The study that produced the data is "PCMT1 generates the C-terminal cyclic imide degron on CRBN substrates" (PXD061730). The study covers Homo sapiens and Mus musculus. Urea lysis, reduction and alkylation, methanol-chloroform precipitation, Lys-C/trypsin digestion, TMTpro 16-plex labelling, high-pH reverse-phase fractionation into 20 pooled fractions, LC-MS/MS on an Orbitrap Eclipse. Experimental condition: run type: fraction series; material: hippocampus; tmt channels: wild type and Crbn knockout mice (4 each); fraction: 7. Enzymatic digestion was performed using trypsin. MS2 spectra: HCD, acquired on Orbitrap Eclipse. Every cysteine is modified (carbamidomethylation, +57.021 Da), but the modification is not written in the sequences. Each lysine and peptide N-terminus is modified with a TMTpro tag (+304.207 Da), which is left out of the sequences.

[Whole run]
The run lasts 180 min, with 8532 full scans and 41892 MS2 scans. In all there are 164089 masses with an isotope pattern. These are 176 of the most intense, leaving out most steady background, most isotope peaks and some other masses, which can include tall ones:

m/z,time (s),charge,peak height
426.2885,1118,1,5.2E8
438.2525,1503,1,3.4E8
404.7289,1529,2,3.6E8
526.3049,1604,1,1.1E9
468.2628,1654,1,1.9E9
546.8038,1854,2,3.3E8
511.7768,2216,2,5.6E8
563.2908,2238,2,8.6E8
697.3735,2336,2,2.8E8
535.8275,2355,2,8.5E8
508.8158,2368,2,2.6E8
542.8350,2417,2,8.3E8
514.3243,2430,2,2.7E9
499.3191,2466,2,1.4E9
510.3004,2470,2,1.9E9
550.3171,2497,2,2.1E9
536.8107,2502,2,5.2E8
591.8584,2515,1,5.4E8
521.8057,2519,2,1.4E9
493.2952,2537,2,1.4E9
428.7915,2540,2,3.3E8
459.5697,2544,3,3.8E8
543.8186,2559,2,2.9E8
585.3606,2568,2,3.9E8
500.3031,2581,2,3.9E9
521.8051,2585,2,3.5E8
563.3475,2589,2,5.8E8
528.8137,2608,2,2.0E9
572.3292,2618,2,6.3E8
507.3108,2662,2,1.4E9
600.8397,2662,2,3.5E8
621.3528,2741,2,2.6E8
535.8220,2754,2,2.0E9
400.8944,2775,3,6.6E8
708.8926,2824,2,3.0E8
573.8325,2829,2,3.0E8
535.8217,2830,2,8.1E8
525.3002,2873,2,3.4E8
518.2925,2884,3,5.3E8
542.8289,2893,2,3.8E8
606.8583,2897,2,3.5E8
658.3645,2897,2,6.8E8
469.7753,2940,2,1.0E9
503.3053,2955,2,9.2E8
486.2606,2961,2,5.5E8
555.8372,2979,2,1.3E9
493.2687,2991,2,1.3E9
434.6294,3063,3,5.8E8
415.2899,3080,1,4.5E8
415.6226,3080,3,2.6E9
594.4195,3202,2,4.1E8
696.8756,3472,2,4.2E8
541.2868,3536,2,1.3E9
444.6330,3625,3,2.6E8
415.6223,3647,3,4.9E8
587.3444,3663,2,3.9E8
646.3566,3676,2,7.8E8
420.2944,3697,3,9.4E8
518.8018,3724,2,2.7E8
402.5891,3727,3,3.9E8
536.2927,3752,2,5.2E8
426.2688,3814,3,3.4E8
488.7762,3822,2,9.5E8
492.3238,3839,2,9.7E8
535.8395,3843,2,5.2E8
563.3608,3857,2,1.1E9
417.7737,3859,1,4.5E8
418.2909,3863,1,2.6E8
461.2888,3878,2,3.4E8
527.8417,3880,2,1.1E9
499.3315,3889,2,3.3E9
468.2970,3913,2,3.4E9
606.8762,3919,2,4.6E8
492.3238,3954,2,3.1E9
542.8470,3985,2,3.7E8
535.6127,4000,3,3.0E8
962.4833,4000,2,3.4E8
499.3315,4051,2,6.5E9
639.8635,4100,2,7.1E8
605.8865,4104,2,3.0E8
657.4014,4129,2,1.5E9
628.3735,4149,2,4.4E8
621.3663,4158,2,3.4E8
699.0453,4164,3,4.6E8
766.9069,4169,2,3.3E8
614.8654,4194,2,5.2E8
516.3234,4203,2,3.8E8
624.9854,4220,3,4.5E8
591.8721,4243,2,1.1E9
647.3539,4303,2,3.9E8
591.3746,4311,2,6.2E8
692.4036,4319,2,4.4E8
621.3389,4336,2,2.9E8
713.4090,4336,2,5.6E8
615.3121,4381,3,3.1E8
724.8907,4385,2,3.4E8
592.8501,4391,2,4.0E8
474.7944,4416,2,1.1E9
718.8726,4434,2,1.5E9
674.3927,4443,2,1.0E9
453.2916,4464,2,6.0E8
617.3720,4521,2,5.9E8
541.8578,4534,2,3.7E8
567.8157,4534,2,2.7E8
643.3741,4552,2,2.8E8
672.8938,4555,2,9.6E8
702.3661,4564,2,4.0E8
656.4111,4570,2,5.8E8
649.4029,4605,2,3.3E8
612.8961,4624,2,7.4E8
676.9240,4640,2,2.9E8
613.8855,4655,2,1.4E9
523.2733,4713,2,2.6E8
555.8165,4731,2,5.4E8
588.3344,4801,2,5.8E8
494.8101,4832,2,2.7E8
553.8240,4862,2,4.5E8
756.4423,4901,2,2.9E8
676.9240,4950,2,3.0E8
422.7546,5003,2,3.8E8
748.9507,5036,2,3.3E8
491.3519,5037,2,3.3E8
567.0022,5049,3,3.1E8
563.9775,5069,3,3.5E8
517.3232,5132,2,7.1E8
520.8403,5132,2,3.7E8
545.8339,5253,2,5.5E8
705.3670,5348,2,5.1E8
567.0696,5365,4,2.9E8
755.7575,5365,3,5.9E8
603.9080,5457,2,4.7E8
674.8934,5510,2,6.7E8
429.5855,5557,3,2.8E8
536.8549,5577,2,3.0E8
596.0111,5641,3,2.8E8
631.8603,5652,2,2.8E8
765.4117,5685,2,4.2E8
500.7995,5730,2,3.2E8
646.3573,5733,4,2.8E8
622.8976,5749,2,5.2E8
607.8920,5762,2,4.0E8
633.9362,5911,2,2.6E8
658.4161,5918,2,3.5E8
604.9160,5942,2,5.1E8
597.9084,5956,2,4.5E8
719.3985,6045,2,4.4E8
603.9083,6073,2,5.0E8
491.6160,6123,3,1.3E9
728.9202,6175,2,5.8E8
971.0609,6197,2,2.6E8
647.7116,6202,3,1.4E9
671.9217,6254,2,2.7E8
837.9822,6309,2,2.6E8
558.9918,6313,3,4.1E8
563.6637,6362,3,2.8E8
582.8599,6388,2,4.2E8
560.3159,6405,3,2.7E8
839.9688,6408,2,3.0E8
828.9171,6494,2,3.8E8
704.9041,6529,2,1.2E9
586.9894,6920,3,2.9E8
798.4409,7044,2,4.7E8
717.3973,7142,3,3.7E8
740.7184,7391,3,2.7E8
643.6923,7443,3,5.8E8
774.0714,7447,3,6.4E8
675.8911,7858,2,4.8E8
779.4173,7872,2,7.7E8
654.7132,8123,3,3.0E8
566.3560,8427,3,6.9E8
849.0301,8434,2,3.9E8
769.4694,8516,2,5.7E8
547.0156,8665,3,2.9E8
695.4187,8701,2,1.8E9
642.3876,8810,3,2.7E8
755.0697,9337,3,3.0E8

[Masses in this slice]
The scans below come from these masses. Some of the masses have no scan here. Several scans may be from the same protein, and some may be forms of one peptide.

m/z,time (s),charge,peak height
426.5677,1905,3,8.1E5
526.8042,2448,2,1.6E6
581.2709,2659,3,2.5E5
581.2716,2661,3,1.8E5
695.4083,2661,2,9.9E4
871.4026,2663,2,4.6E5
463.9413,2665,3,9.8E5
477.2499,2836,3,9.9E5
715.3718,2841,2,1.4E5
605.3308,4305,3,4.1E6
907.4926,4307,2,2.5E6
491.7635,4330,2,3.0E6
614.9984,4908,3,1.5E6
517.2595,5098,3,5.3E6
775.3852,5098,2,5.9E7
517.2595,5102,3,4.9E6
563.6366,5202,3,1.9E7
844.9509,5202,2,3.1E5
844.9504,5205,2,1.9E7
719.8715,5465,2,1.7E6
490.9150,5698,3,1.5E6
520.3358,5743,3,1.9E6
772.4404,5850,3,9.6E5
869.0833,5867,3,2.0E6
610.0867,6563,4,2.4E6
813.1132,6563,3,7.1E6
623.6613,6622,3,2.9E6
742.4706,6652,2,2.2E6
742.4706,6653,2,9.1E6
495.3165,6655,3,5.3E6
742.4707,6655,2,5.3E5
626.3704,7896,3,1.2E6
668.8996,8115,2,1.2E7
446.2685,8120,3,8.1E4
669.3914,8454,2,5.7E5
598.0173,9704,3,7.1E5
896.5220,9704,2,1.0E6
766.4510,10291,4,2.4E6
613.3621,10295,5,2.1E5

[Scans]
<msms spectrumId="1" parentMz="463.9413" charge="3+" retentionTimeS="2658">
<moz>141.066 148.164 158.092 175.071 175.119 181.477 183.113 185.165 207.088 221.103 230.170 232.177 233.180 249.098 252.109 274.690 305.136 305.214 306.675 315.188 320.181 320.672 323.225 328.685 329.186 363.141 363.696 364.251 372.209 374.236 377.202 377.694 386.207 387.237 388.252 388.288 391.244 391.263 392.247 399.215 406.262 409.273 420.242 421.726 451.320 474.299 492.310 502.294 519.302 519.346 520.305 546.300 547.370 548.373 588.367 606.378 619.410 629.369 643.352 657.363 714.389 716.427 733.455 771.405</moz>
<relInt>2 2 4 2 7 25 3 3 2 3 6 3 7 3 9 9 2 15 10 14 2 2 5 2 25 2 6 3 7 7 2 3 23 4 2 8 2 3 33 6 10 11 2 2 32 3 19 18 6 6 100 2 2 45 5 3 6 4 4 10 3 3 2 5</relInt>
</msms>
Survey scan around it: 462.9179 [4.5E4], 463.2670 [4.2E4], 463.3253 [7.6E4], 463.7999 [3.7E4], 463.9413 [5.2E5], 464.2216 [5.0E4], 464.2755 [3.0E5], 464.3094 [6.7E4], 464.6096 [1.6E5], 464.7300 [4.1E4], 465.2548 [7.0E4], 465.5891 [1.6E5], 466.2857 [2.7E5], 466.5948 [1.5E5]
Candidates, best first:
1. SQHNAPK 99%
From: 7-dehydrocholesterol reductase (Dhcr7, O88455)
What each peak is: 451.320 y1 +K; 548.373 y2 +P; 274.690 y2++; 619.410 y3 +A; 733.455 y4 +N; 392.247 b1 +S; 520.305 b2 +Q; 657.363 b3 +H; 329.186 b3++; 771.405 b4 +N; 386.207 b4++; 421.726 b5++ +A; 716.427 y4-NH3; 502.294 b2-H2O; 320.181 b3-H2O++; 320.672 b3-NH3++; 377.202 b4-H2O++; 377.694 b4-NH3++; 364.251 a1; 492.310 a2; 629.369 a3; 252.109 internal HN; 305.214 tag ion

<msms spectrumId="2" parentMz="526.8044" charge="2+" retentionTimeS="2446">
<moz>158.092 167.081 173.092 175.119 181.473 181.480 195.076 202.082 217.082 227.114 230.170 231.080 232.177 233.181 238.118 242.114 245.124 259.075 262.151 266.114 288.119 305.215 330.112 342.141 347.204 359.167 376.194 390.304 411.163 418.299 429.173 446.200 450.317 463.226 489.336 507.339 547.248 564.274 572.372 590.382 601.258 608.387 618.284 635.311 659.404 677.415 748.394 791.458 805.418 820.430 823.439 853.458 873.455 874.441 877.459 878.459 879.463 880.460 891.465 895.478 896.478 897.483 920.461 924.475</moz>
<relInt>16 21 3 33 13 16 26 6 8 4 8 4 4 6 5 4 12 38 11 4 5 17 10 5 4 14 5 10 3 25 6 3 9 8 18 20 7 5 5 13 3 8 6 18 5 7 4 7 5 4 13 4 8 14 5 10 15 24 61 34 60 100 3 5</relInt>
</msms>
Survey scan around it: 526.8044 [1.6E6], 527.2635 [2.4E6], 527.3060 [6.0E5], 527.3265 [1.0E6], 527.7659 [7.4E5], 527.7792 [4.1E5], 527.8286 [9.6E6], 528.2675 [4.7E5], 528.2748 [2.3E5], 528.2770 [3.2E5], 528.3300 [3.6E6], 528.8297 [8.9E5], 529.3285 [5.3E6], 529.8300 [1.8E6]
Candidates, best first:
1. IATSNSR 99%
From: NACHT and WD repeat domain-containing protein 2 (Nwd2, Q6P5U7)
What each peak is: 175.119 y1 +R; 262.151 y2 +S; 376.194 y3 +N; 463.226 y4 +S; 564.274 y5 +T; 635.311 y6 +A; 418.299 b1 +I; 489.336 b2 +A; 590.382 b3 +T; 677.415 b4 +S; 791.458 b5 +N; 158.092 y1-NH3; 245.124 y2-NH3; 359.167 y3-NH3; 446.200 y4-NH3; 547.248 y5-NH3; 618.284 y6-NH3; 572.372 b3-H2O; 659.404 b4-H2O; 390.304 a1; 305.215 tag ion

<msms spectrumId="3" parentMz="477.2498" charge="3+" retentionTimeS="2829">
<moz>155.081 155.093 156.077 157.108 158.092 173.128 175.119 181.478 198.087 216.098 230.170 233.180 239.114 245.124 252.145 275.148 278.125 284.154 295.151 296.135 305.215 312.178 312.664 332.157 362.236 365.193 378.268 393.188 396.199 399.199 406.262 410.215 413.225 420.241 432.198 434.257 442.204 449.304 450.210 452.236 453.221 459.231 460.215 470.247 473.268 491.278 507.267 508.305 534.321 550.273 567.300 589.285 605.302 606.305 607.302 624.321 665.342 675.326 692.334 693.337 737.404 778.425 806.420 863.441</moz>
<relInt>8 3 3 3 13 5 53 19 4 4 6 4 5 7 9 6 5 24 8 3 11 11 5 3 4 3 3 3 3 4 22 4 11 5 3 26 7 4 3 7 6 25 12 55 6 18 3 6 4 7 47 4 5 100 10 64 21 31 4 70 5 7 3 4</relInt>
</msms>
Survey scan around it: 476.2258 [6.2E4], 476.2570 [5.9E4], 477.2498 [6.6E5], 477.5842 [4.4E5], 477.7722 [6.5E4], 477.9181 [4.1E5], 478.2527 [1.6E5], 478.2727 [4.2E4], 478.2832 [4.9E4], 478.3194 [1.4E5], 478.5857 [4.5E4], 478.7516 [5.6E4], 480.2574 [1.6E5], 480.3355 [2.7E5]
Candidates, best first:
1. EGDSLGPGTHR 99%
From: ubiquitinyl hydrolase 1 (Usp35, M0QWN7)
What each peak is: 175.119 y1 +R; 312.178 y2 +H; 413.225 y3 +T; 470.247 y4 +G; 567.300 y5 +P; 284.154 y5++; 624.321 y6 +G; 312.664 y6++; 737.404 y7 +L; 434.257 b1 +E; 491.278 b2 +G; 606.305 b3 +D; 693.337 b4 +S; 806.420 b5 +L; 863.441 b6 +G; 157.108 y1-H2O; 158.092 y1-NH3; 295.151 y2-NH3; 396.199 y3-NH3; 452.236 y4-H2O; 453.221 y4-NH3; 550.273 y5-NH3; 275.148 y5-H2O++; 473.268 b2-H2O; 675.326 b4-H2O; 406.262 a1; 665.342 a4; 778.425 a5; 155.081 internal GP; 239.114 internal TH; 278.125 internal GTH-H2O; 296.135 internal GTH; 393.188 internal PGTH; 305.215 tag ion

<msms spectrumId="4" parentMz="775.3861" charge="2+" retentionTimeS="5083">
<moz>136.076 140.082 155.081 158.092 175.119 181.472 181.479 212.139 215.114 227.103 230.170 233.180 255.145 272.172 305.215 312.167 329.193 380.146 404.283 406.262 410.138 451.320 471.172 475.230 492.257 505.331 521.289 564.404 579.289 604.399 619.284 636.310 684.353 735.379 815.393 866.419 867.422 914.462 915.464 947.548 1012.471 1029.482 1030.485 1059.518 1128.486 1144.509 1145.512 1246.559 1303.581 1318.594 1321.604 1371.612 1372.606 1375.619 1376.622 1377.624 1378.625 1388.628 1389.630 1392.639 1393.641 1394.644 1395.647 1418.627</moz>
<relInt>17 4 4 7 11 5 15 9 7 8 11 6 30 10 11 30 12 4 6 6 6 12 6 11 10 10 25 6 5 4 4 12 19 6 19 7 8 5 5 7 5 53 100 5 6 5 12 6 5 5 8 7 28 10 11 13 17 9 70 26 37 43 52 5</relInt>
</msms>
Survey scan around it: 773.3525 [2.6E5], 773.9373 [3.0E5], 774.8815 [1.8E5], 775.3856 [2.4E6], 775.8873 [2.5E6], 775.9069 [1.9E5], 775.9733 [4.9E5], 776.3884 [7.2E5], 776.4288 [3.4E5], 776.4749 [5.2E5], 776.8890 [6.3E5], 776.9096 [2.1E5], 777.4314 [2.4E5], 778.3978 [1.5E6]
Candidates, best first:
1. TDYMVGSYGPR 99%
From: Rho GDP-dissociation inhibitor 1 (Arhgdia, Q99PT1)
What each peak is: 175.119 y1 +R; 272.172 y2 +P; 329.193 y3 +G; 492.257 y4 +Y; 579.289 y5 +S; 636.310 y6 +G; 735.379 y7 +V; 866.419 y8 +M; 1029.482 y9 +Y; 1144.509 y10 +D; 406.262 b1 +T; 521.289 b2 +D; 684.353 b3 +Y; 815.393 b4 +M; 914.462 b5 +V; 158.092 y1-NH3; 255.145 y2-NH3; 312.167 y3-NH3; 475.230 y4-NH3; 619.284 y6-NH3; 410.138 internal DYM; 136.076 Y immonium; 305.215 tag ion; 915.464 b5 isotope

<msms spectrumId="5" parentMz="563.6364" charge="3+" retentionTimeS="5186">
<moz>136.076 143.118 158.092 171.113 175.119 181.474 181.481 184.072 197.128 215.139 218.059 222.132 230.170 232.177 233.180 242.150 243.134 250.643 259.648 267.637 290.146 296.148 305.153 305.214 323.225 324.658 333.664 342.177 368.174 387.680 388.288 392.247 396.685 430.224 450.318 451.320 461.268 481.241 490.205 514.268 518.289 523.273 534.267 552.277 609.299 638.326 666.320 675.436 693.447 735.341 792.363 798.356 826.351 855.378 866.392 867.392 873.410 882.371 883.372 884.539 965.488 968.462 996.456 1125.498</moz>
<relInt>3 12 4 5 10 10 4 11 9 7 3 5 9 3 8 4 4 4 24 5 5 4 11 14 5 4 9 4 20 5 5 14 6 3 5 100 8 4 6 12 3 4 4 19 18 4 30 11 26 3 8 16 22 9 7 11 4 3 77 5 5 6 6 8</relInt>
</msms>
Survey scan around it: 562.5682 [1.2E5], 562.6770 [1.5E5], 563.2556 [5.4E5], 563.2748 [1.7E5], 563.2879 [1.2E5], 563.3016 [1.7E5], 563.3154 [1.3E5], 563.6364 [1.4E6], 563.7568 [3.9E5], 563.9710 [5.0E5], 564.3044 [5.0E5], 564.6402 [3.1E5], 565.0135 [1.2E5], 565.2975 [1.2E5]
Candidates, best first:
1. SCGGCGLEIK 99%
From: Actin-binding LIM protein 2 (Ablim2, Q8BL65)
What each peak is: 451.320 y1 +K; 693.447 y3 +EI; 392.247 b1 +S; 552.277 b2 +C; 609.299 b3 +G; 666.320 b4 +G; 826.351 b5 +C; 883.372 b6 +G; 996.456 b7 +L; 1125.498 b8 +E; 675.436 y3-H2O; 534.267 b2-H2O; 638.326 a4; 798.356 a5; 855.378 a6; 968.462 a7; 143.118 internal GL-CO; 171.113 internal GL; 215.139 internal LE-CO; 218.059 internal CG; 243.134 internal LE; 305.214 tag ion

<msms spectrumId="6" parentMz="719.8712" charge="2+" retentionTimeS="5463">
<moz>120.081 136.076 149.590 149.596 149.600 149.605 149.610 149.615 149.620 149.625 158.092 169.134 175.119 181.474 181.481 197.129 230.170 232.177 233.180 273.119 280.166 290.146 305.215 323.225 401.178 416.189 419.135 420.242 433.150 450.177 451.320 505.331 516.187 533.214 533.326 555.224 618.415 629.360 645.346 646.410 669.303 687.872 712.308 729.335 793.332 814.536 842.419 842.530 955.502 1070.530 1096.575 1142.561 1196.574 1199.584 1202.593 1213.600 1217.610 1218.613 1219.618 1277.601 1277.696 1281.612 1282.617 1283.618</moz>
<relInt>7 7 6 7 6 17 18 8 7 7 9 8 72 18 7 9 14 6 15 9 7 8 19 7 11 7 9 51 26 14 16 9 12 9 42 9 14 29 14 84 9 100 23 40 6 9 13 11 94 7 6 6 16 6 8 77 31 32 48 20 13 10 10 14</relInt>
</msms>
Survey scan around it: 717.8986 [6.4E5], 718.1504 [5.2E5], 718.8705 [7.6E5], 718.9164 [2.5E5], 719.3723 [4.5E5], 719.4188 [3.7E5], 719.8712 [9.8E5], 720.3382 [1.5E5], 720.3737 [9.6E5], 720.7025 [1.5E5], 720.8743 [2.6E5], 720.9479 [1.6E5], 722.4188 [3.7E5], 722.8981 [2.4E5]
Candidates, best first:
1. DLLPVM(+15.99)CDR 99%
From: Ubiquitin carboxyl-terminal hydrolase 7 (Usp7, Q6A4J8)
What each peak is: 175.119 y1 +R; 290.146 y2 +D; 450.177 y3 +C; 793.332 y6 +PVM(+15.99); 420.242 b1 +D; 533.326 b2 +L; 646.410 b3 +L; 842.530 b5 +PV; 158.092 y1-NH3; 273.119 y2-NH3; 433.150 y3-NH3; 533.214 y4-CH4SO; 729.335 y6-CH4SO; 842.419 y7-CH4SO; 955.502 y8-CH4SO; 505.331 a2; 618.415 a3; 814.536 a5; 687.872 parent-CH4SO++; 305.215 tag ion

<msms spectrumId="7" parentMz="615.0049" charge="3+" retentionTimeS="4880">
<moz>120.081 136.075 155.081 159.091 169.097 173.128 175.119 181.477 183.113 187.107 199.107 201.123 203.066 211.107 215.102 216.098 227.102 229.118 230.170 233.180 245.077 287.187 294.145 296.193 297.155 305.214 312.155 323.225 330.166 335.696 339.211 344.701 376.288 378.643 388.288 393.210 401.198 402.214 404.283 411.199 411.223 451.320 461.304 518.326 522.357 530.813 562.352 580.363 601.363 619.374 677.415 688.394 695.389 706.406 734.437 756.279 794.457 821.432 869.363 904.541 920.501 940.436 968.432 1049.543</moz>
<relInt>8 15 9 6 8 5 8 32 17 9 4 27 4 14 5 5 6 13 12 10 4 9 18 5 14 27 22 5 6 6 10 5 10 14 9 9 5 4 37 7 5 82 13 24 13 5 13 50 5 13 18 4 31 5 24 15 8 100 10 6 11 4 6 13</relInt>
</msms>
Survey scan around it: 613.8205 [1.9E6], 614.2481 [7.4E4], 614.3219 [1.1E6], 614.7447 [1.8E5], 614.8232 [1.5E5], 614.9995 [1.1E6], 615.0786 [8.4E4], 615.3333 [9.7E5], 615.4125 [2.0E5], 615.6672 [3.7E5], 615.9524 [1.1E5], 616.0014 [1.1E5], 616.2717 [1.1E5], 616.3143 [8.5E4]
Candidates, best first:
1. VGGTSDVEVN(+0.98)EK 99%
From: 60 kDa heat shock protein, mitochondrial (Hspd1, P63038)
What each peak is: 451.320 y1 +K; 580.363 y2 +E; 695.389 y3 +N(+0.98); 794.457 y4 +V; 404.283 b1 +V; 461.304 b2 +G; 518.326 b3 +G; 619.374 b4 +T; 706.406 b5 +S; 821.432 b6 +D; 920.501 b7 +V; 1049.543 b8 +E; 562.352 y2-H2O; 601.363 b4-H2O; 688.394 b5-H2O; 376.288 a1; 187.107 internal DV-CO; 201.123 internal VE-CO; 203.066 internal SD; 211.107 internal VE-H2O; 215.102 internal DV; 216.098 internal GGT; 229.118 internal VE; 245.077 internal N(+0.98)E; 305.214 tag ion

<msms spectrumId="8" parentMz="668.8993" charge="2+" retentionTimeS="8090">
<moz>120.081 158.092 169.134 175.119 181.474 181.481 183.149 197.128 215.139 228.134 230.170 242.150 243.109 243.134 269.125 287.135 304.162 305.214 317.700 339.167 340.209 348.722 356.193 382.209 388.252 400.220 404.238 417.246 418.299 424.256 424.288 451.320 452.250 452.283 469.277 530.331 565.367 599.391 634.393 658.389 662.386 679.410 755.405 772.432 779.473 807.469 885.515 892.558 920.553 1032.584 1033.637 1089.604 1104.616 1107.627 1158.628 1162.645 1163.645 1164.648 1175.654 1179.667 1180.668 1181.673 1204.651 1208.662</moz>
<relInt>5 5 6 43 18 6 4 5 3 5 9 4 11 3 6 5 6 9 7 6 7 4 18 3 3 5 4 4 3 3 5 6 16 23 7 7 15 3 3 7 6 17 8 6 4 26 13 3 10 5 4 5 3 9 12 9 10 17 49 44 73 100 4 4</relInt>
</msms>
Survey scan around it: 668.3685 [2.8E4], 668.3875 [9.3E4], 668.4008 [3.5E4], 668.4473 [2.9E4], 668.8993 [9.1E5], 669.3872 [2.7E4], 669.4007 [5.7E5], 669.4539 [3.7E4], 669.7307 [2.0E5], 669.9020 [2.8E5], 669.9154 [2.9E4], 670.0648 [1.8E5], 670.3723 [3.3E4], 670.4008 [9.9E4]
Candidates, best first:
1. FLNQLLER 99%
From: Rho guanine nucleotide exchange factor 2 (Arhgef2, Q60875)
What each peak is: 175.119 y1 +R; 304.162 y2 +E; 417.246 y3 +L; 530.331 y4 +L; 658.389 y5 +Q; 772.432 y6 +N; 885.515 y7 +L; 452.283 b1 +F; 565.367 b2 +L; 679.410 b3 +N; 807.469 b4 +Q; 920.553 b5 +L; 1033.637 b6 +L; 158.092 y1-NH3; 287.135 y2-NH3; 400.220 y3-NH3; 755.405 y6-NH3; 662.386 b3-NH3; 424.288 a1; 779.473 a4; 892.558 a5; 356.193 internal LNQ; 469.277 internal LNQL; 120.081 F immonium; 305.214 tag ion

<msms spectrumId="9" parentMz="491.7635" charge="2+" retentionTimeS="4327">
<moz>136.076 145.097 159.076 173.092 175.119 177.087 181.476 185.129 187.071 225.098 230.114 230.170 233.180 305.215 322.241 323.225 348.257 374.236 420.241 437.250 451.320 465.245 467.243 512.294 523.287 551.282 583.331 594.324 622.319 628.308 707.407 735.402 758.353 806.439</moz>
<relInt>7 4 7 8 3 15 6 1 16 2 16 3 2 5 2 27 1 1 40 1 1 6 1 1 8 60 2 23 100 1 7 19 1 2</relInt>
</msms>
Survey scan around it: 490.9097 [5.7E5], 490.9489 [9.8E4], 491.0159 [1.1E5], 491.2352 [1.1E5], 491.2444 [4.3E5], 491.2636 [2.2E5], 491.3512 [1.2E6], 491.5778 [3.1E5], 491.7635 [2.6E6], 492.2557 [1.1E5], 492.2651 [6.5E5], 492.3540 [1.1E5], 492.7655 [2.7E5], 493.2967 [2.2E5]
Candidates, best first:
1. DMAIATG 95%
From: 60 kDa heat shock protein, mitochondrial (Hspd1, P63038)
What each peak is: 177.087 y2 +TG; 420.241 b1 +D; 551.282 b2 +M; 622.319 b3 +A; 735.402 b4 +I; 806.439 b5 +A; 159.076 y2-H2O; 230.114 y3-H2O; 523.287 a2; 594.324 a3; 707.407 a4; 145.097 internal AT-CO; 173.092 internal AT; 185.129 internal AI; 305.215 tag ion

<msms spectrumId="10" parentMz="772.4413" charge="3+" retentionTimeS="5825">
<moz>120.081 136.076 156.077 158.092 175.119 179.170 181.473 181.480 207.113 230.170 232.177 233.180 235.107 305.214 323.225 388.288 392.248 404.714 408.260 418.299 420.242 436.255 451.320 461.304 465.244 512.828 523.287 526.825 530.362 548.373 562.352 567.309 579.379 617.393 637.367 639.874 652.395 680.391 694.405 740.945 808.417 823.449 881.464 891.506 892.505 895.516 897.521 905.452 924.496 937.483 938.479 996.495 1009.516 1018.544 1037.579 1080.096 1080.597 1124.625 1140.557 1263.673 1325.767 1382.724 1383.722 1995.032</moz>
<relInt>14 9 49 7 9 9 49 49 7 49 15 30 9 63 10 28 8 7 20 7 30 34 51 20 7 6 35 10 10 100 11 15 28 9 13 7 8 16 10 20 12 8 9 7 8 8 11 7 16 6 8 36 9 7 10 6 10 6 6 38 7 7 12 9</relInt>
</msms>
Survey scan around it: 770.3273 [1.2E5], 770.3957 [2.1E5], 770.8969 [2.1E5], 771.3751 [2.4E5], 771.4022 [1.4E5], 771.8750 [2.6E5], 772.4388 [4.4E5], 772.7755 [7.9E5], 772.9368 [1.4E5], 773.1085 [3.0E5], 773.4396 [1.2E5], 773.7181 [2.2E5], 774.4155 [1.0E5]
Candidates, best first:
1. MSPKPELTEDQK 99%
From: Centrin-2 (Cetn2, Q9R1K9)
What each peak is: 451.320 y1 +K; 579.379 y2 +Q; 694.405 y3 +D; 823.449 y4 +E; 924.496 y5 +T; 1037.579 y6 +L; 1263.673 y8 +PE; 436.255 b1 +M; 523.287 b2 +S; 526.825 b4++ +PK; 639.874 b6++ +PE; 562.352 y2-NH3; 408.260 a1; 617.393 internal SPK; 305.214 tag ion

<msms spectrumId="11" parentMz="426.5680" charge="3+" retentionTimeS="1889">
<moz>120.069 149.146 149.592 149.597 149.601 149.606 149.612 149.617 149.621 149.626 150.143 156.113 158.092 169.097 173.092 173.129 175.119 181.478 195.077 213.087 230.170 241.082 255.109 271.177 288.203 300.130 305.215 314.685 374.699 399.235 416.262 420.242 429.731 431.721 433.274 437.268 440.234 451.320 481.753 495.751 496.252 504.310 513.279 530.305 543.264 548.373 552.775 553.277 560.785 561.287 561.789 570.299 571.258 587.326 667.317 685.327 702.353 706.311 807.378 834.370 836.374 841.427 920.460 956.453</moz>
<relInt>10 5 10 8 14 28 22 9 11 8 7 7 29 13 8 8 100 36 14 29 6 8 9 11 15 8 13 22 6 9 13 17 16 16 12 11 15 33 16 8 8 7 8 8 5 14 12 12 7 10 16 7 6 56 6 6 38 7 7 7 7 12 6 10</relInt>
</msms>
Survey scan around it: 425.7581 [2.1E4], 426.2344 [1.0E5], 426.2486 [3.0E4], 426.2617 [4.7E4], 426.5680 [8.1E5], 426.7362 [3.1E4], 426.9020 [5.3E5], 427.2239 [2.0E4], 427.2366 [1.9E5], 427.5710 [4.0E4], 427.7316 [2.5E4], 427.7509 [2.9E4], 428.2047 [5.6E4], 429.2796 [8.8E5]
Candidates, best first:
1. DRN(+0.98)GNQLR 99%
From: Rho guanine nucleotide exchange factor 2 (Arhgef2, Q60875)
What each peak is: 175.119 y1 +R; 288.203 y2 +L; 416.262 y3 +Q; 530.305 y4 +N; 587.326 y5 +G; 702.353 y6 +N(+0.98); 429.731 y7++ +R; 420.242 b1 +D; 374.699 b4++ +RN(+0.98)G; 431.721 b5++ +N; 495.751 b6++ +Q; 158.092 y1-NH3; 271.177 y2-NH3; 399.235 y3-NH3; 513.279 y4-NH3; 570.299 y5-NH3; 685.327 y6-NH3; 841.427 y7-NH3; 300.130 internal GNQ; 305.215 tag ion; 496.252 b6++ isotope

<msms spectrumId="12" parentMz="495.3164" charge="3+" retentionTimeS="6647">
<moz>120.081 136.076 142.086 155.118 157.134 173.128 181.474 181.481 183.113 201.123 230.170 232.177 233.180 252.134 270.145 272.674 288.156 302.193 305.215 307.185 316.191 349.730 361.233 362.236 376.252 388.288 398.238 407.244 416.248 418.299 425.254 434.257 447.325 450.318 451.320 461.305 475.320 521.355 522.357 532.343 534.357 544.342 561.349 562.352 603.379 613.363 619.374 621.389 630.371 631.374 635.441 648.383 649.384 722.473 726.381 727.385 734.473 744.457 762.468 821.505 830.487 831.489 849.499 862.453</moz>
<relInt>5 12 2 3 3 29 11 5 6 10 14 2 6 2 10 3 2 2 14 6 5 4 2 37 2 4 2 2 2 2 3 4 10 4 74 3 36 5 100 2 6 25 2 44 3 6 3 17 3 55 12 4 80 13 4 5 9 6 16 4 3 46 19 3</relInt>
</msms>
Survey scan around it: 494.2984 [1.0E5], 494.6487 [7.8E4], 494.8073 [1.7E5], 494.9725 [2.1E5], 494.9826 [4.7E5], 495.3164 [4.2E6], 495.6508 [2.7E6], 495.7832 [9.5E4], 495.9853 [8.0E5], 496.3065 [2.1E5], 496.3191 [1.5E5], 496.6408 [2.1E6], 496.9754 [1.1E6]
Candidates, best first:
1. GLSSLSLAK 99%
From: Rho guanine nucleotide exchange factor 2 (Arhgef2, Q60875)
What each peak is: 451.320 y1 +K; 522.357 y2 +A; 635.441 y3 +L; 722.473 y4 +S; 362.236 b1 +G; 475.320 b2 +L; 562.352 b3 +S; 649.384 b4 +S; 762.468 b5 +L; 849.499 b6 +S; 544.342 b3-H2O; 631.374 b4-H2O; 744.457 b5-H2O; 831.489 b6-H2O; 447.325 a2; 534.357 a3; 621.389 a4; 734.473 a5; 821.505 a6; 173.128 internal LS-CO; 183.113 internal LS-H2O; 201.123 internal LS; 270.145 internal LSS-H2O; 288.156 internal LSS; 305.215 tag ion

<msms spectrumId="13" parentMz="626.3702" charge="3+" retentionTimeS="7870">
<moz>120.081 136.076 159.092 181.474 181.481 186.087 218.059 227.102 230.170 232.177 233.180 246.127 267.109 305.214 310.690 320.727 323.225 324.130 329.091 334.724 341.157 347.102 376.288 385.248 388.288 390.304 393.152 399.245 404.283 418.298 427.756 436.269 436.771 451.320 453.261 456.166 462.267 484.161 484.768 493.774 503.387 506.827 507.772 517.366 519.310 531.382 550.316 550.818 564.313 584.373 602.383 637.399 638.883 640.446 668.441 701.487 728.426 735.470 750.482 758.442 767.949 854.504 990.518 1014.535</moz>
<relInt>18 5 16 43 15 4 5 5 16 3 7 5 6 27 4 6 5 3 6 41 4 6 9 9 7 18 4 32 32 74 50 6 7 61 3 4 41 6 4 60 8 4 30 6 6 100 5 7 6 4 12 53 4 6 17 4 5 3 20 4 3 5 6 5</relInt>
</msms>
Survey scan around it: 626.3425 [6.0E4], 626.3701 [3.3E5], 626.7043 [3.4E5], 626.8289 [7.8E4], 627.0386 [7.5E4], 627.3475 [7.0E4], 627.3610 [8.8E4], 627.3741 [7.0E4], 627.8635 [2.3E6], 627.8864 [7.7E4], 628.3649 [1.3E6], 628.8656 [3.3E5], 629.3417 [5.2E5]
Candidates, best first:
1. LIHEGCLLWK 99%
From: Rho guanine nucleotide exchange factor 2 (Arhgef2, Q60875)
What each peak is: 451.320 y1 +K; 637.399 y2 +W; 750.482 y3 +L; 418.298 b1 +L; 531.382 b2 +I; 668.441 b3 +H; 334.724 b3++; 399.245 b4++ +E; 854.504 b5 +G; 427.756 b5++; 1014.535 b6 +C; 507.772 b6++; 564.313 b7++ +L; 310.690 y2-NH3++; 390.304 a1; 503.387 a2; 640.446 a3; 218.059 internal GC; 267.109 internal HE; 324.130 internal HEG; 329.091 internal EGC-H2O; 347.102 internal EGC; 484.161 internal HEGC; 159.092 W immonium; 305.214 tag ion

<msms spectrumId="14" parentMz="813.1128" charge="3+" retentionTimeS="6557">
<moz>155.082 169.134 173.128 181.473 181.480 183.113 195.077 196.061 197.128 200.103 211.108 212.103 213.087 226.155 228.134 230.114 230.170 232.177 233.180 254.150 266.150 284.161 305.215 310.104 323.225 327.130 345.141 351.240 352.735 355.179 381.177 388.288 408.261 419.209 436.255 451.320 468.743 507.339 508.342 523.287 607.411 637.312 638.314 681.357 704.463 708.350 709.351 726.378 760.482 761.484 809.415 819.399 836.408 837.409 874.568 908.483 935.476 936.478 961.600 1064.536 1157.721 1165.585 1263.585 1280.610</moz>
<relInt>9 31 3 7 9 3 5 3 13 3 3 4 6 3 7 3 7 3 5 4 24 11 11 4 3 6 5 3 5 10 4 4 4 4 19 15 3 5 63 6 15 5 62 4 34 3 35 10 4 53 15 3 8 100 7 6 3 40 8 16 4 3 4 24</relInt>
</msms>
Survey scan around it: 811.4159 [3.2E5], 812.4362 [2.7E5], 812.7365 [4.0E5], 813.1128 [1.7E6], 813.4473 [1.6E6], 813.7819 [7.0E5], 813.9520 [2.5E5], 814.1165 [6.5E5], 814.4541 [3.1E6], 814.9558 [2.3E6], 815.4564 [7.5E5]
Candidates, best first:
1. MSDAQVQTDPVSIGPVGK 99%
From: Breast carcinoma-amplified sequence 1 homolog (Bcas1, Q80YN3)
What each peak is: 451.320 y1 +K; 508.342 y2 +G; 607.411 y3 +V; 704.463 y4 +P; 352.735 y4++; 761.484 y5 +G; 874.568 y6 +I; 961.600 y7 +S; 1157.721 y9 +PV; 436.255 b1 +M; 523.287 b2 +S; 638.314 b3 +D; 709.351 b4 +A; 837.409 b5 +Q; 936.478 b6 +V; 1064.536 b7 +Q; 1165.585 b8 +T; 1280.610 b9 +D; 819.399 b5-H2O; 1263.585 b9-NH3; 408.261 a1; 681.357 a4; 809.415 a5; 908.483 a6; 155.082 internal GP; 169.134 internal PV-CO; 197.128 internal PV; 200.103 internal AQ; 212.103 internal QT-H2O; 213.087 internal DP; 228.134 internal QV; 230.114 internal QT; 254.150 internal GPV; 266.150 internal PVS-H2O; 284.161 internal PVS; 327.130 internal QTD-H2O; 345.141 internal QTD; 305.215 tag ion

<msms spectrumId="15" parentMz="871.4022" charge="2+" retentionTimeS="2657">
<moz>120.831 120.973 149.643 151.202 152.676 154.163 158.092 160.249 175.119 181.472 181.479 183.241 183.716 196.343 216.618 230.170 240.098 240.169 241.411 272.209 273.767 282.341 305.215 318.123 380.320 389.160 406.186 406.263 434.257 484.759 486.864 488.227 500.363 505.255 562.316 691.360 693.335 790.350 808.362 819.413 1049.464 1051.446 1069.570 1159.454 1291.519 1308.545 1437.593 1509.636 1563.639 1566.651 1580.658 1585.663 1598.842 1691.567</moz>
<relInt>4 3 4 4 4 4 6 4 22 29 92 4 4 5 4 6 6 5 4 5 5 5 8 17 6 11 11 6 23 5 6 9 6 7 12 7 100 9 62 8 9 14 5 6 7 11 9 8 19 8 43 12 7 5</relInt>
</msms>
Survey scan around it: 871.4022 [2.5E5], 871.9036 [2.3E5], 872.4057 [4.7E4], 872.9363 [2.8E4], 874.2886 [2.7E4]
Candidates, best first:
1. EQEQDDSTVACR 99%
From: Lysine-specific demethylase 3B (Kdm3b, Q6ZPY7)
What each peak is: 175.119 y1 +R; 406.186 y3 +AC; 505.255 y4 +V; 693.335 y6 +ST; 808.362 y7 +D; 1051.446 y9 +QD; 1308.545 y11 +QE; 434.257 b1 +E; 562.316 b2 +Q; 691.360 b3 +E; 819.413 b4 +Q; 1049.464 b6 +DD; 158.092 y1-NH3; 318.123 y2-NH3; 389.160 y3-NH3; 488.227 y4-NH3; 790.350 y7-H2O; 1291.519 y11-NH3; 406.263 a1; 305.215 tag ion

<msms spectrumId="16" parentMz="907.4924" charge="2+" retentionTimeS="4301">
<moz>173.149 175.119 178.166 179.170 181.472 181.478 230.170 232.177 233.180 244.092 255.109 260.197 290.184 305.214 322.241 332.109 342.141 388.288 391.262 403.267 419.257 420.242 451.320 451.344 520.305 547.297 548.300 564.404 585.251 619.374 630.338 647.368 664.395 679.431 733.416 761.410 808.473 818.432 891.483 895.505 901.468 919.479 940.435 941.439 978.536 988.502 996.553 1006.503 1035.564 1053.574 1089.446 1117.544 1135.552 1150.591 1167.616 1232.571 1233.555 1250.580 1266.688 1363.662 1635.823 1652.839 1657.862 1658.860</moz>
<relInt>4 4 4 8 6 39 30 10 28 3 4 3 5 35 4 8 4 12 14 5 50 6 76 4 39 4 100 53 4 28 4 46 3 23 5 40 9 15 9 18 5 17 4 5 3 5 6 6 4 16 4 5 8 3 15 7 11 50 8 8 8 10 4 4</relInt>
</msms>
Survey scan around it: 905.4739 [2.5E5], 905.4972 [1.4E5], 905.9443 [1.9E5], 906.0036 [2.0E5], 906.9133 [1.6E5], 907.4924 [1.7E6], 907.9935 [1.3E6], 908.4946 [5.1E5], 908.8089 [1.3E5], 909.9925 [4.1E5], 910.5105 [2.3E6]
Candidates, best first:
1. NEVNGTSEDIK 99%
From: Luc7-like protein 3 (Luc7l3, Q5SUF2)
What each peak is: 451.320 y1 +K; 564.404 y2 +I; 679.431 y3 +D; 808.473 y4 +E; 895.505 y5 +S; 996.553 y6 +T; 1053.574 y7 +G; 1167.616 y8 +N; 1266.688 y9 +V; 419.257 b1 +N; 548.300 b2 +E; 647.368 b3 +V; 761.410 b4 +N; 818.432 b5 +G; 919.479 b6 +T; 1006.503 b7 +S; 1135.552 b8 +E; 1250.580 b9 +D; 1363.662 b10 +I; 978.536 y6-H2O; 1035.564 y7-H2O; 1150.591 y8-NH3; 630.338 b3-NH3; 901.468 b6-H2O; 988.502 b7-H2O; 1117.544 b8-H2O; 1232.571 b9-H2O; 1233.555 b9-NH3; 391.262 a1; 520.305 a2; 619.374 a3; 733.416 a4; 891.483 a6; 332.109 internal SED; 305.214 tag ion

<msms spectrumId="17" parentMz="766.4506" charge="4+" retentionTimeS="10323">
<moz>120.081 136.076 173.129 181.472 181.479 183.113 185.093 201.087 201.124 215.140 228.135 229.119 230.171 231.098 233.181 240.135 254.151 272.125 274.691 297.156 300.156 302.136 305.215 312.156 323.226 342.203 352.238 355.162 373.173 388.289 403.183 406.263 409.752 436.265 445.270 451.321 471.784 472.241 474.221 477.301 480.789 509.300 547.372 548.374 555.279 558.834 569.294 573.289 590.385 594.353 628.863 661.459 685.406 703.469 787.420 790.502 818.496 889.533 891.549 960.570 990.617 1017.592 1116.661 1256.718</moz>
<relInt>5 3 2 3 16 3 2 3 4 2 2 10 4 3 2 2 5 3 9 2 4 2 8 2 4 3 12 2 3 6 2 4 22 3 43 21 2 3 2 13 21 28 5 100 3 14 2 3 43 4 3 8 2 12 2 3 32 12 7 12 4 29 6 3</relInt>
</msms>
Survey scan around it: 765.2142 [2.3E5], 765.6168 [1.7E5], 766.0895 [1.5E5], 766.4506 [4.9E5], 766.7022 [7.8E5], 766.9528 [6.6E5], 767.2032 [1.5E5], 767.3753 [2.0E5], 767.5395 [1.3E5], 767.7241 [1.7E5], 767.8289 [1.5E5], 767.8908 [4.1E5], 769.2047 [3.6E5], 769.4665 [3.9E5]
Candidates, best first:
1. TALLDAAGVASLLTTAEAVVTEIPK 99%
From: 60 kDa heat shock protein, mitochondrial (Hspd1, P63038)
What each peak is: 451.321 y1 +K; 548.374 y2 +P; 274.691 y2++; 661.459 y3 +I; 790.502 y4 +E; 891.549 y5 +T; 990.617 y6 +V; 406.263 b1 +T; 477.301 b2 +A; 590.385 b3 +L; 703.469 b4 +L; 818.496 b5 +D; 889.533 b6 +A; 960.570 b7 +A; 1017.592 b8 +G; 1116.661 b9 +V; 1256.718 b11-H2O; 173.129 internal SL-CO; 183.113 internal SL-H2O; 201.087 internal AE; 201.124 internal SL; 215.140 internal LT; 228.135 internal AGV; 229.119 internal LD; 231.098 internal TE; 272.125 internal AEA; 300.156 internal LDA; 302.136 internal TAE; 342.203 internal LLD; 373.173 internal TAEA; 403.183 internal TTAE; 305.215 tag ion

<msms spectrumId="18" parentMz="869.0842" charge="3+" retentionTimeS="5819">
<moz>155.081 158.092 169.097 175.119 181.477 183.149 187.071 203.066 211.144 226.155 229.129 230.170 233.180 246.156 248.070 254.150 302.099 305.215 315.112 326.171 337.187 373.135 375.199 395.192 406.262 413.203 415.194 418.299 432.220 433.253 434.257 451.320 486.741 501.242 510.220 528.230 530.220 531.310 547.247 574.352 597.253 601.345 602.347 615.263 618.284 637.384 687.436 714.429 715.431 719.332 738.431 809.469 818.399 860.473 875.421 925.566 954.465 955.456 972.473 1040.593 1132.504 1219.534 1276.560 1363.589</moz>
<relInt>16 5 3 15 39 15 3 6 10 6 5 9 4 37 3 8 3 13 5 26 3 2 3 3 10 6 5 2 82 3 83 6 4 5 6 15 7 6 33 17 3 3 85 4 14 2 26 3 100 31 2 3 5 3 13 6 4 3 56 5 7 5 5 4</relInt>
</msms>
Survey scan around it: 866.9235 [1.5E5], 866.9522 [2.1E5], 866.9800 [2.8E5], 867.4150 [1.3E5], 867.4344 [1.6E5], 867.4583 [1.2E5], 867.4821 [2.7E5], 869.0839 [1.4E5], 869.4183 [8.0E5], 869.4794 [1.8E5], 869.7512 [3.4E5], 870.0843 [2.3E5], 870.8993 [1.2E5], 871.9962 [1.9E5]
Candidates, best first:
1. EPALPLDSDSGSCPGVTAN(+0.98)GEAR 99%
From: Rho guanine nucleotide exchange factor 2 (Arhgef2, Q60875)
What each peak is: 175.119 y1 +R; 246.156 y2 +A; 375.199 y3 +E; 432.220 y4 +G; 547.247 y5 +N(+0.98); 618.284 y6 +A; 719.332 y7 +T; 818.399 y8 +V; 875.421 y9 +G; 972.473 y10 +P; 486.741 y10++; 1132.504 y11 +C; 1219.534 y12 +S; 1276.560 y13 +G; 1363.589 y14 +S; 434.257 b1 +E; 531.310 b2 +P; 602.347 b3 +A; 715.431 b4 +L; 925.566 b6 +PL; 1040.593 b7 +D; 158.092 y1-NH3; 229.129 y2-NH3; 415.194 y4-NH3; 530.220 y5-NH3; 954.465 y10-H2O; 955.456 y10-NH3; 406.262 a1; 574.352 a3; 687.436 a4; 155.081 internal PG; 169.097 internal PA; 183.149 internal LP-CO; 187.071 internal AN(+0.98); 203.066 internal DS; 211.144 internal LP; 248.070 internal SC; 254.150 internal PGV; 302.099 internal N(+0.98)GE; 315.112 internal CPG; 326.171 internal PLD; 373.135 internal AN(+0.98)GE; 413.203 internal PLDS; 528.230 internal PLDSD; 615.263 internal PLDSDS; 305.215 tag ion

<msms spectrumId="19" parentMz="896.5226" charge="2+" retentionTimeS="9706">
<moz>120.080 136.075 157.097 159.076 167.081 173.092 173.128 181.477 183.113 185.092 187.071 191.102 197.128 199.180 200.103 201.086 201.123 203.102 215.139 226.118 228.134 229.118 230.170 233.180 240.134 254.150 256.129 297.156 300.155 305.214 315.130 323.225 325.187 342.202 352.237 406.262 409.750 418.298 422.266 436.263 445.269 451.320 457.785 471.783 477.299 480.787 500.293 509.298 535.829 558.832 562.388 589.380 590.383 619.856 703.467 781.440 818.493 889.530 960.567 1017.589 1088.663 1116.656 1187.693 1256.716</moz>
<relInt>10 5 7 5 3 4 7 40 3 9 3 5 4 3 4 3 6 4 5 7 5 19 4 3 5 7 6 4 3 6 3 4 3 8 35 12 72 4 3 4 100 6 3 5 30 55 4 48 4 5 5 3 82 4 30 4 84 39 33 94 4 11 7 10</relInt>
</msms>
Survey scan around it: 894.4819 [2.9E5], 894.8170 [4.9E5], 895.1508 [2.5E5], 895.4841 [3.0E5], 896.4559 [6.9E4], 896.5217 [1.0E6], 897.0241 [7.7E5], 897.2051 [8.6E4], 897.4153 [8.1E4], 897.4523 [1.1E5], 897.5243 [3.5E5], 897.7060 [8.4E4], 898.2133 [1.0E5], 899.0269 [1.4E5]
Compared with scan 17, the neutral mass is about 1270.74 Da lighter. Recurring here: that scan's b2, b3, b4, b5, b6, b7, b8 and b9.
Candidates, best first:
1. TALLDAAGVASLLTTA 99%
From: 60 kDa heat shock protein, mitochondrial (Hspd1, P63038)
What each peak is: 191.102 y2 +TA; 406.262 b1 +T; 477.299 b2 +A; 590.383 b3 +L; 703.467 b4 +L; 818.493 b5 +D; 889.530 b6 +A; 960.567 b7 +A; 1017.589 b8 +G; 1116.656 b9 +V; 1187.693 b10 +A; 173.092 y2-H2O; 1256.716 b11-H2O; 562.388 a3; 1088.663 a9; 157.097 internal GV; 159.076 internal AS; 173.128 internal SL-CO; 183.113 internal SL-H2O; 185.092 internal TT-H2O; 187.071 internal DA; 197.128 internal LT-H2O; 200.103 internal AAG; 201.123 internal SL; 203.102 internal TT; 215.139 internal LT; 228.134 internal AGV; 229.118 internal LD; 300.155 internal LDA; 315.130 internal DAAG; 342.202 internal LLD; 305.214 tag ion

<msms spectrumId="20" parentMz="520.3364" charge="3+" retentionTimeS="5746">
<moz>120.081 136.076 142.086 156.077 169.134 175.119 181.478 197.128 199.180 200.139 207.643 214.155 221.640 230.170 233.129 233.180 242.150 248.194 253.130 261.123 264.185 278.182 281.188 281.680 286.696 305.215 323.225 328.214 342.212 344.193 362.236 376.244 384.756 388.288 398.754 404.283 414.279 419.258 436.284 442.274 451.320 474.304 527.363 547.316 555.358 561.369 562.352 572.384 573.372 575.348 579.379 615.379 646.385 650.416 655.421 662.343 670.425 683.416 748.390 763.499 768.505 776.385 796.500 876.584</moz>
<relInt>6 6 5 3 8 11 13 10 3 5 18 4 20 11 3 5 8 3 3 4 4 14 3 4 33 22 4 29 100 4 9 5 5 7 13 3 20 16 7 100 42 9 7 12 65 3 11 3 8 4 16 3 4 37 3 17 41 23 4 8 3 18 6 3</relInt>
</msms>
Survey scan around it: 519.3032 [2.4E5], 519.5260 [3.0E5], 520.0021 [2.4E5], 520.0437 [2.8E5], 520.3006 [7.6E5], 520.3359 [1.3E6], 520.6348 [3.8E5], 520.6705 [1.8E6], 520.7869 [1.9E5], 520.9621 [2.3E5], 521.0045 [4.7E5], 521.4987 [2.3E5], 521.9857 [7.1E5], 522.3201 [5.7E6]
Candidates, best first:
1. HLQLIAQK 99%
From: NACHT and WD repeat domain-containing protein 2 (Nwd2, Q6P5U7)
What each peak is: 451.320 y1 +K; 579.379 y2 +Q; 650.416 y3 +A; 763.499 y4 +I; 876.584 y5 +L; 442.274 b1 +H; 221.640 b1++; 555.358 b2 +L; 278.182 b2++; 683.416 b3 +Q; 342.212 b3++; 796.500 b4 +L; 398.754 b4++; 561.369 y2-H2O; 562.352 y2-NH3; 281.680 y2-NH3++; 414.279 a1; 527.363 a2; 655.421 a3; 768.505 a4; 214.155 internal LQ-CO; 242.150 internal LQ; 305.215 tag ion

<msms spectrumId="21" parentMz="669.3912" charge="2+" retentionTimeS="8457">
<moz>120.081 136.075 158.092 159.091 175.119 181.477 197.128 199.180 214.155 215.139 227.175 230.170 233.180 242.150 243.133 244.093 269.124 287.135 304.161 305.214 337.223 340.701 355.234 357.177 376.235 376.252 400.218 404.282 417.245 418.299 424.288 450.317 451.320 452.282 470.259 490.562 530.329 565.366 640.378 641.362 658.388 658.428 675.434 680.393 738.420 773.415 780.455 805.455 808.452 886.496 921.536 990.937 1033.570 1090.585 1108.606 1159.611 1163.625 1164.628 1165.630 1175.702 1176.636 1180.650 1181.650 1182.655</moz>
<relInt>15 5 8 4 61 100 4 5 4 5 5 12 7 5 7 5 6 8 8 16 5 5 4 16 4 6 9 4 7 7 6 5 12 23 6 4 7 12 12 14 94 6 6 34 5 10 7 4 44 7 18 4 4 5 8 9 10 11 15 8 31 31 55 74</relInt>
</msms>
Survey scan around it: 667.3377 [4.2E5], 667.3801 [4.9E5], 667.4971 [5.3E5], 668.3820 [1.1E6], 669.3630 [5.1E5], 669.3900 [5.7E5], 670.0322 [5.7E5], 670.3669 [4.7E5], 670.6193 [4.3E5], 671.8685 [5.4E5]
Relative to scan 8, this peptide measures about 0.98 Da heavier. Recurring here: that scan's b1, b2, y1, y2, y3, y4 and y5. Shifted by that mass: that scan's b3 to 680.393, b4 to 808.452, b5 to 921.536, y6 to 773.415, y7 to 886.496.
Candidates, best first:
1. FLN(+0.98)QLLER 99%
From: Rho guanine nucleotide exchange factor 2 (Arhgef2, Q60875)
What each peak is: 175.119 y1 +R; 304.161 y2 +E; 417.245 y3 +L; 530.329 y4 +L; 658.388 y5 +Q; 773.415 y6 +N(+0.98); 886.496 y7 +L; 452.282 b1 +F; 565.366 b2 +L; 680.393 b3 +N(+0.98); 808.452 b4 +Q; 921.536 b5 +L; 158.092 y1-NH3; 287.135 y2-NH3; 400.218 y3-NH3; 640.378 y5-H2O; 641.362 y5-NH3; 424.288 a1; 780.455 a4; 199.180 internal LL-CO; 214.155 internal QL-CO; 215.139 internal LE-CO; 227.175 internal LL; 242.150 internal QL; 243.133 internal LE; 244.093 internal N(+0.98)Q; 355.234 internal QLL; 357.177 internal LN(+0.98)Q; 470.259 internal LN(+0.98)QL; 120.081 F immonium; 305.214 tag ion

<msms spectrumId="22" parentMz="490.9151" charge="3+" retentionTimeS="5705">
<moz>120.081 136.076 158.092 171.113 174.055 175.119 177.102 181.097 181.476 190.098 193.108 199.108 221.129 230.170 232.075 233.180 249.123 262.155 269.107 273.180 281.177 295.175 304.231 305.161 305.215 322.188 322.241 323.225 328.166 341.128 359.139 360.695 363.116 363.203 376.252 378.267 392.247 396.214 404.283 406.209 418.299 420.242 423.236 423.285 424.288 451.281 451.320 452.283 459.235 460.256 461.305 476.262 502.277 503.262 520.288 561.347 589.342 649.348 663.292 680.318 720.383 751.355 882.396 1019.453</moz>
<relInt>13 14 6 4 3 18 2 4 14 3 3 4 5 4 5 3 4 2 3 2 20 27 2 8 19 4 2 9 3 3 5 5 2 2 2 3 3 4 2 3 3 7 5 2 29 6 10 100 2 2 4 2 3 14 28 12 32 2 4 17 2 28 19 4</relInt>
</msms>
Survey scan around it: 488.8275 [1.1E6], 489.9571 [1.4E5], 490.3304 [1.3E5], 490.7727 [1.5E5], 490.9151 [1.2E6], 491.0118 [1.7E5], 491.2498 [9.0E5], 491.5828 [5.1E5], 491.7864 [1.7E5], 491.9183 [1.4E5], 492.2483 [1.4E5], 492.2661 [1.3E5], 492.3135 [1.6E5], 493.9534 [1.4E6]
Candidates, best first:
1. FHMACPTFR 99%
From: F-box only protein 3 (Fbxo3, Q9DC63)
What each peak is: 175.119 y1 +R; 322.188 y2 +F; 423.236 y3 +T; 520.288 y4 +P; 680.318 y5 +C; 751.355 y6 +A; 882.396 y7 +M; 1019.453 y8 +H; 452.283 b1 +F; 589.342 b2 +H; 295.175 b2++; 720.383 b3 +M; 360.695 b3++; 396.214 b4++ +A; 158.092 y1-NH3; 305.161 y2-NH3; 406.209 y3-NH3; 502.277 y4-H2O; 503.262 y4-NH3; 663.292 y5-NH3; 424.288 a1; 561.347 a2; 171.113 internal PT-CO; 181.097 internal PT-H2O; 199.108 internal PT; 221.129 internal TF-CO; 232.075 internal AC; 249.123 internal TF; 269.107 internal HM; 341.128 internal CPT-H2O; 359.139 internal CPT; 363.116 internal MAC; 120.081 F immonium; 305.215 tag ion

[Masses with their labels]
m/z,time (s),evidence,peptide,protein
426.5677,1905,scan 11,DRN(+0.98)GNQLR,Arhgef2
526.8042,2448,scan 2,IATSNSR,Nwd2
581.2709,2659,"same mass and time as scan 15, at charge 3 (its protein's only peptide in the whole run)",EQEQDDSTVACR,Kdm3b (rests on one peptide)
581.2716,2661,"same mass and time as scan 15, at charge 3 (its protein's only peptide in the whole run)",EQEQDDSTVACR,Kdm3b (rests on one peptide)
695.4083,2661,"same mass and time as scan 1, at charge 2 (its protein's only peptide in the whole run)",SQHNAPK,Dhcr7 (rests on one peptide)
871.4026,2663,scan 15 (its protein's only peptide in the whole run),EQEQDDSTVACR,Kdm3b (rests on one peptide)
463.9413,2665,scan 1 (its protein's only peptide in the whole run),SQHNAPK,Dhcr7 (rests on one peptide)
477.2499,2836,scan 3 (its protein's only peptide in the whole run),EGDSLGPGTHR,Usp35 (rests on one peptide)
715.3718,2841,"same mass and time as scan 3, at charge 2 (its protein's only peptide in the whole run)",EGDSLGPGTHR,Usp35 (rests on one peptide)
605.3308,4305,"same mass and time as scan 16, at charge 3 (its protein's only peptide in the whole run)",NEVNGTSEDIK,Luc7l3 (rests on one peptide)
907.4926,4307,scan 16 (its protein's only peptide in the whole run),NEVNGTSEDIK,Luc7l3 (rests on one peptide)
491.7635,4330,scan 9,DMAIATG,Hspd1
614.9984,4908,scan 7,VGGTSDVEVN(+0.98)EK,Hspd1
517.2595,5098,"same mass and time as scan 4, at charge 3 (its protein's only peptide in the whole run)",TDYMVGSYGPR,Arhgdia (rests on one peptide)
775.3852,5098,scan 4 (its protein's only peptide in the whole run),TDYMVGSYGPR,Arhgdia (rests on one peptide)
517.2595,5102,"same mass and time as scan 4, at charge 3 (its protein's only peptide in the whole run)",TDYMVGSYGPR,Arhgdia (rests on one peptide)
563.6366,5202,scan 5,SCGGCGLEIK,Ablim2
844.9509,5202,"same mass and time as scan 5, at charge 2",SCGGCGLEIK,Ablim2
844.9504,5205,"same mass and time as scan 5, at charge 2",SCGGCGLEIK,Ablim2
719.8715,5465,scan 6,DLLPVM(+15.99)CDR,Usp7
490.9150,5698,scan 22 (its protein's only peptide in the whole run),FHMACPTFR,Fbxo3 (rests on one peptide)
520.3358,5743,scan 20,HLQLIAQK,Nwd2
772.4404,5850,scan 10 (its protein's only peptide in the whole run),MSPKPELTEDQK,Cetn2 (rests on one peptide)
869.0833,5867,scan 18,EPALPLDSDSGSCPGVTAN(+0.98)GEAR,Arhgef2
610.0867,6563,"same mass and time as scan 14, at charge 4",MSDAQVQTDPVSIGPVGK,Bcas1
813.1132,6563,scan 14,MSDAQVQTDPVSIGPVGK,Bcas1
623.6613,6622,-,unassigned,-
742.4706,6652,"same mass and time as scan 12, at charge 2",GLSSLSLAK,Arhgef2
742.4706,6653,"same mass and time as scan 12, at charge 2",GLSSLSLAK,Arhgef2
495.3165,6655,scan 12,GLSSLSLAK,Arhgef2
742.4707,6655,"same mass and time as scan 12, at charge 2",GLSSLSLAK,Arhgef2
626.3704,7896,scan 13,LIHEGCLLWK,Arhgef2
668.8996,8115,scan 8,FLNQLLER,Arhgef2
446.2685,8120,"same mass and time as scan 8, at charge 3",FLNQLLER,Arhgef2
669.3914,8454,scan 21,FLN(+0.98)QLLER,Arhgef2
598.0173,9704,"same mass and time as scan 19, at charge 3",TALLDAAGVASLLTTA,Hspd1
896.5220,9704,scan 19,TALLDAAGVASLLTTA,Hspd1
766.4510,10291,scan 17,TALLDAAGVASLLTTAEAVVTEIPK,Hspd1
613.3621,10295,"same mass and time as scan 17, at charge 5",TALLDAAGVASLLTTAEAVVTEIPK,Hspd1

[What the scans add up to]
- Scans 2 and 20: 2 peptides of NACHT and WD repeat domain-containing protein 2 (Nwd2, Q6P5U7). These scans cover residues 736-743 and 1657-1663 of its 1742 residues.
- Scans 7, 9, 17 and 19: 4 peptides of 60 kDa heat shock protein, mitochondrial (Hspd1, P63038). These scans cover residues 315-321, 406-417 and 527-551 of its 573 residues.
- Scans 8, 11, 12, 13, 18 and 21: 5 peptides of Rho guanine nucleotide exchange factor 2 (Arhgef2, Q60875). These scans cover residues 140-148, 294-301, 474-483, 683-705 and 724-731 of its 985 residues.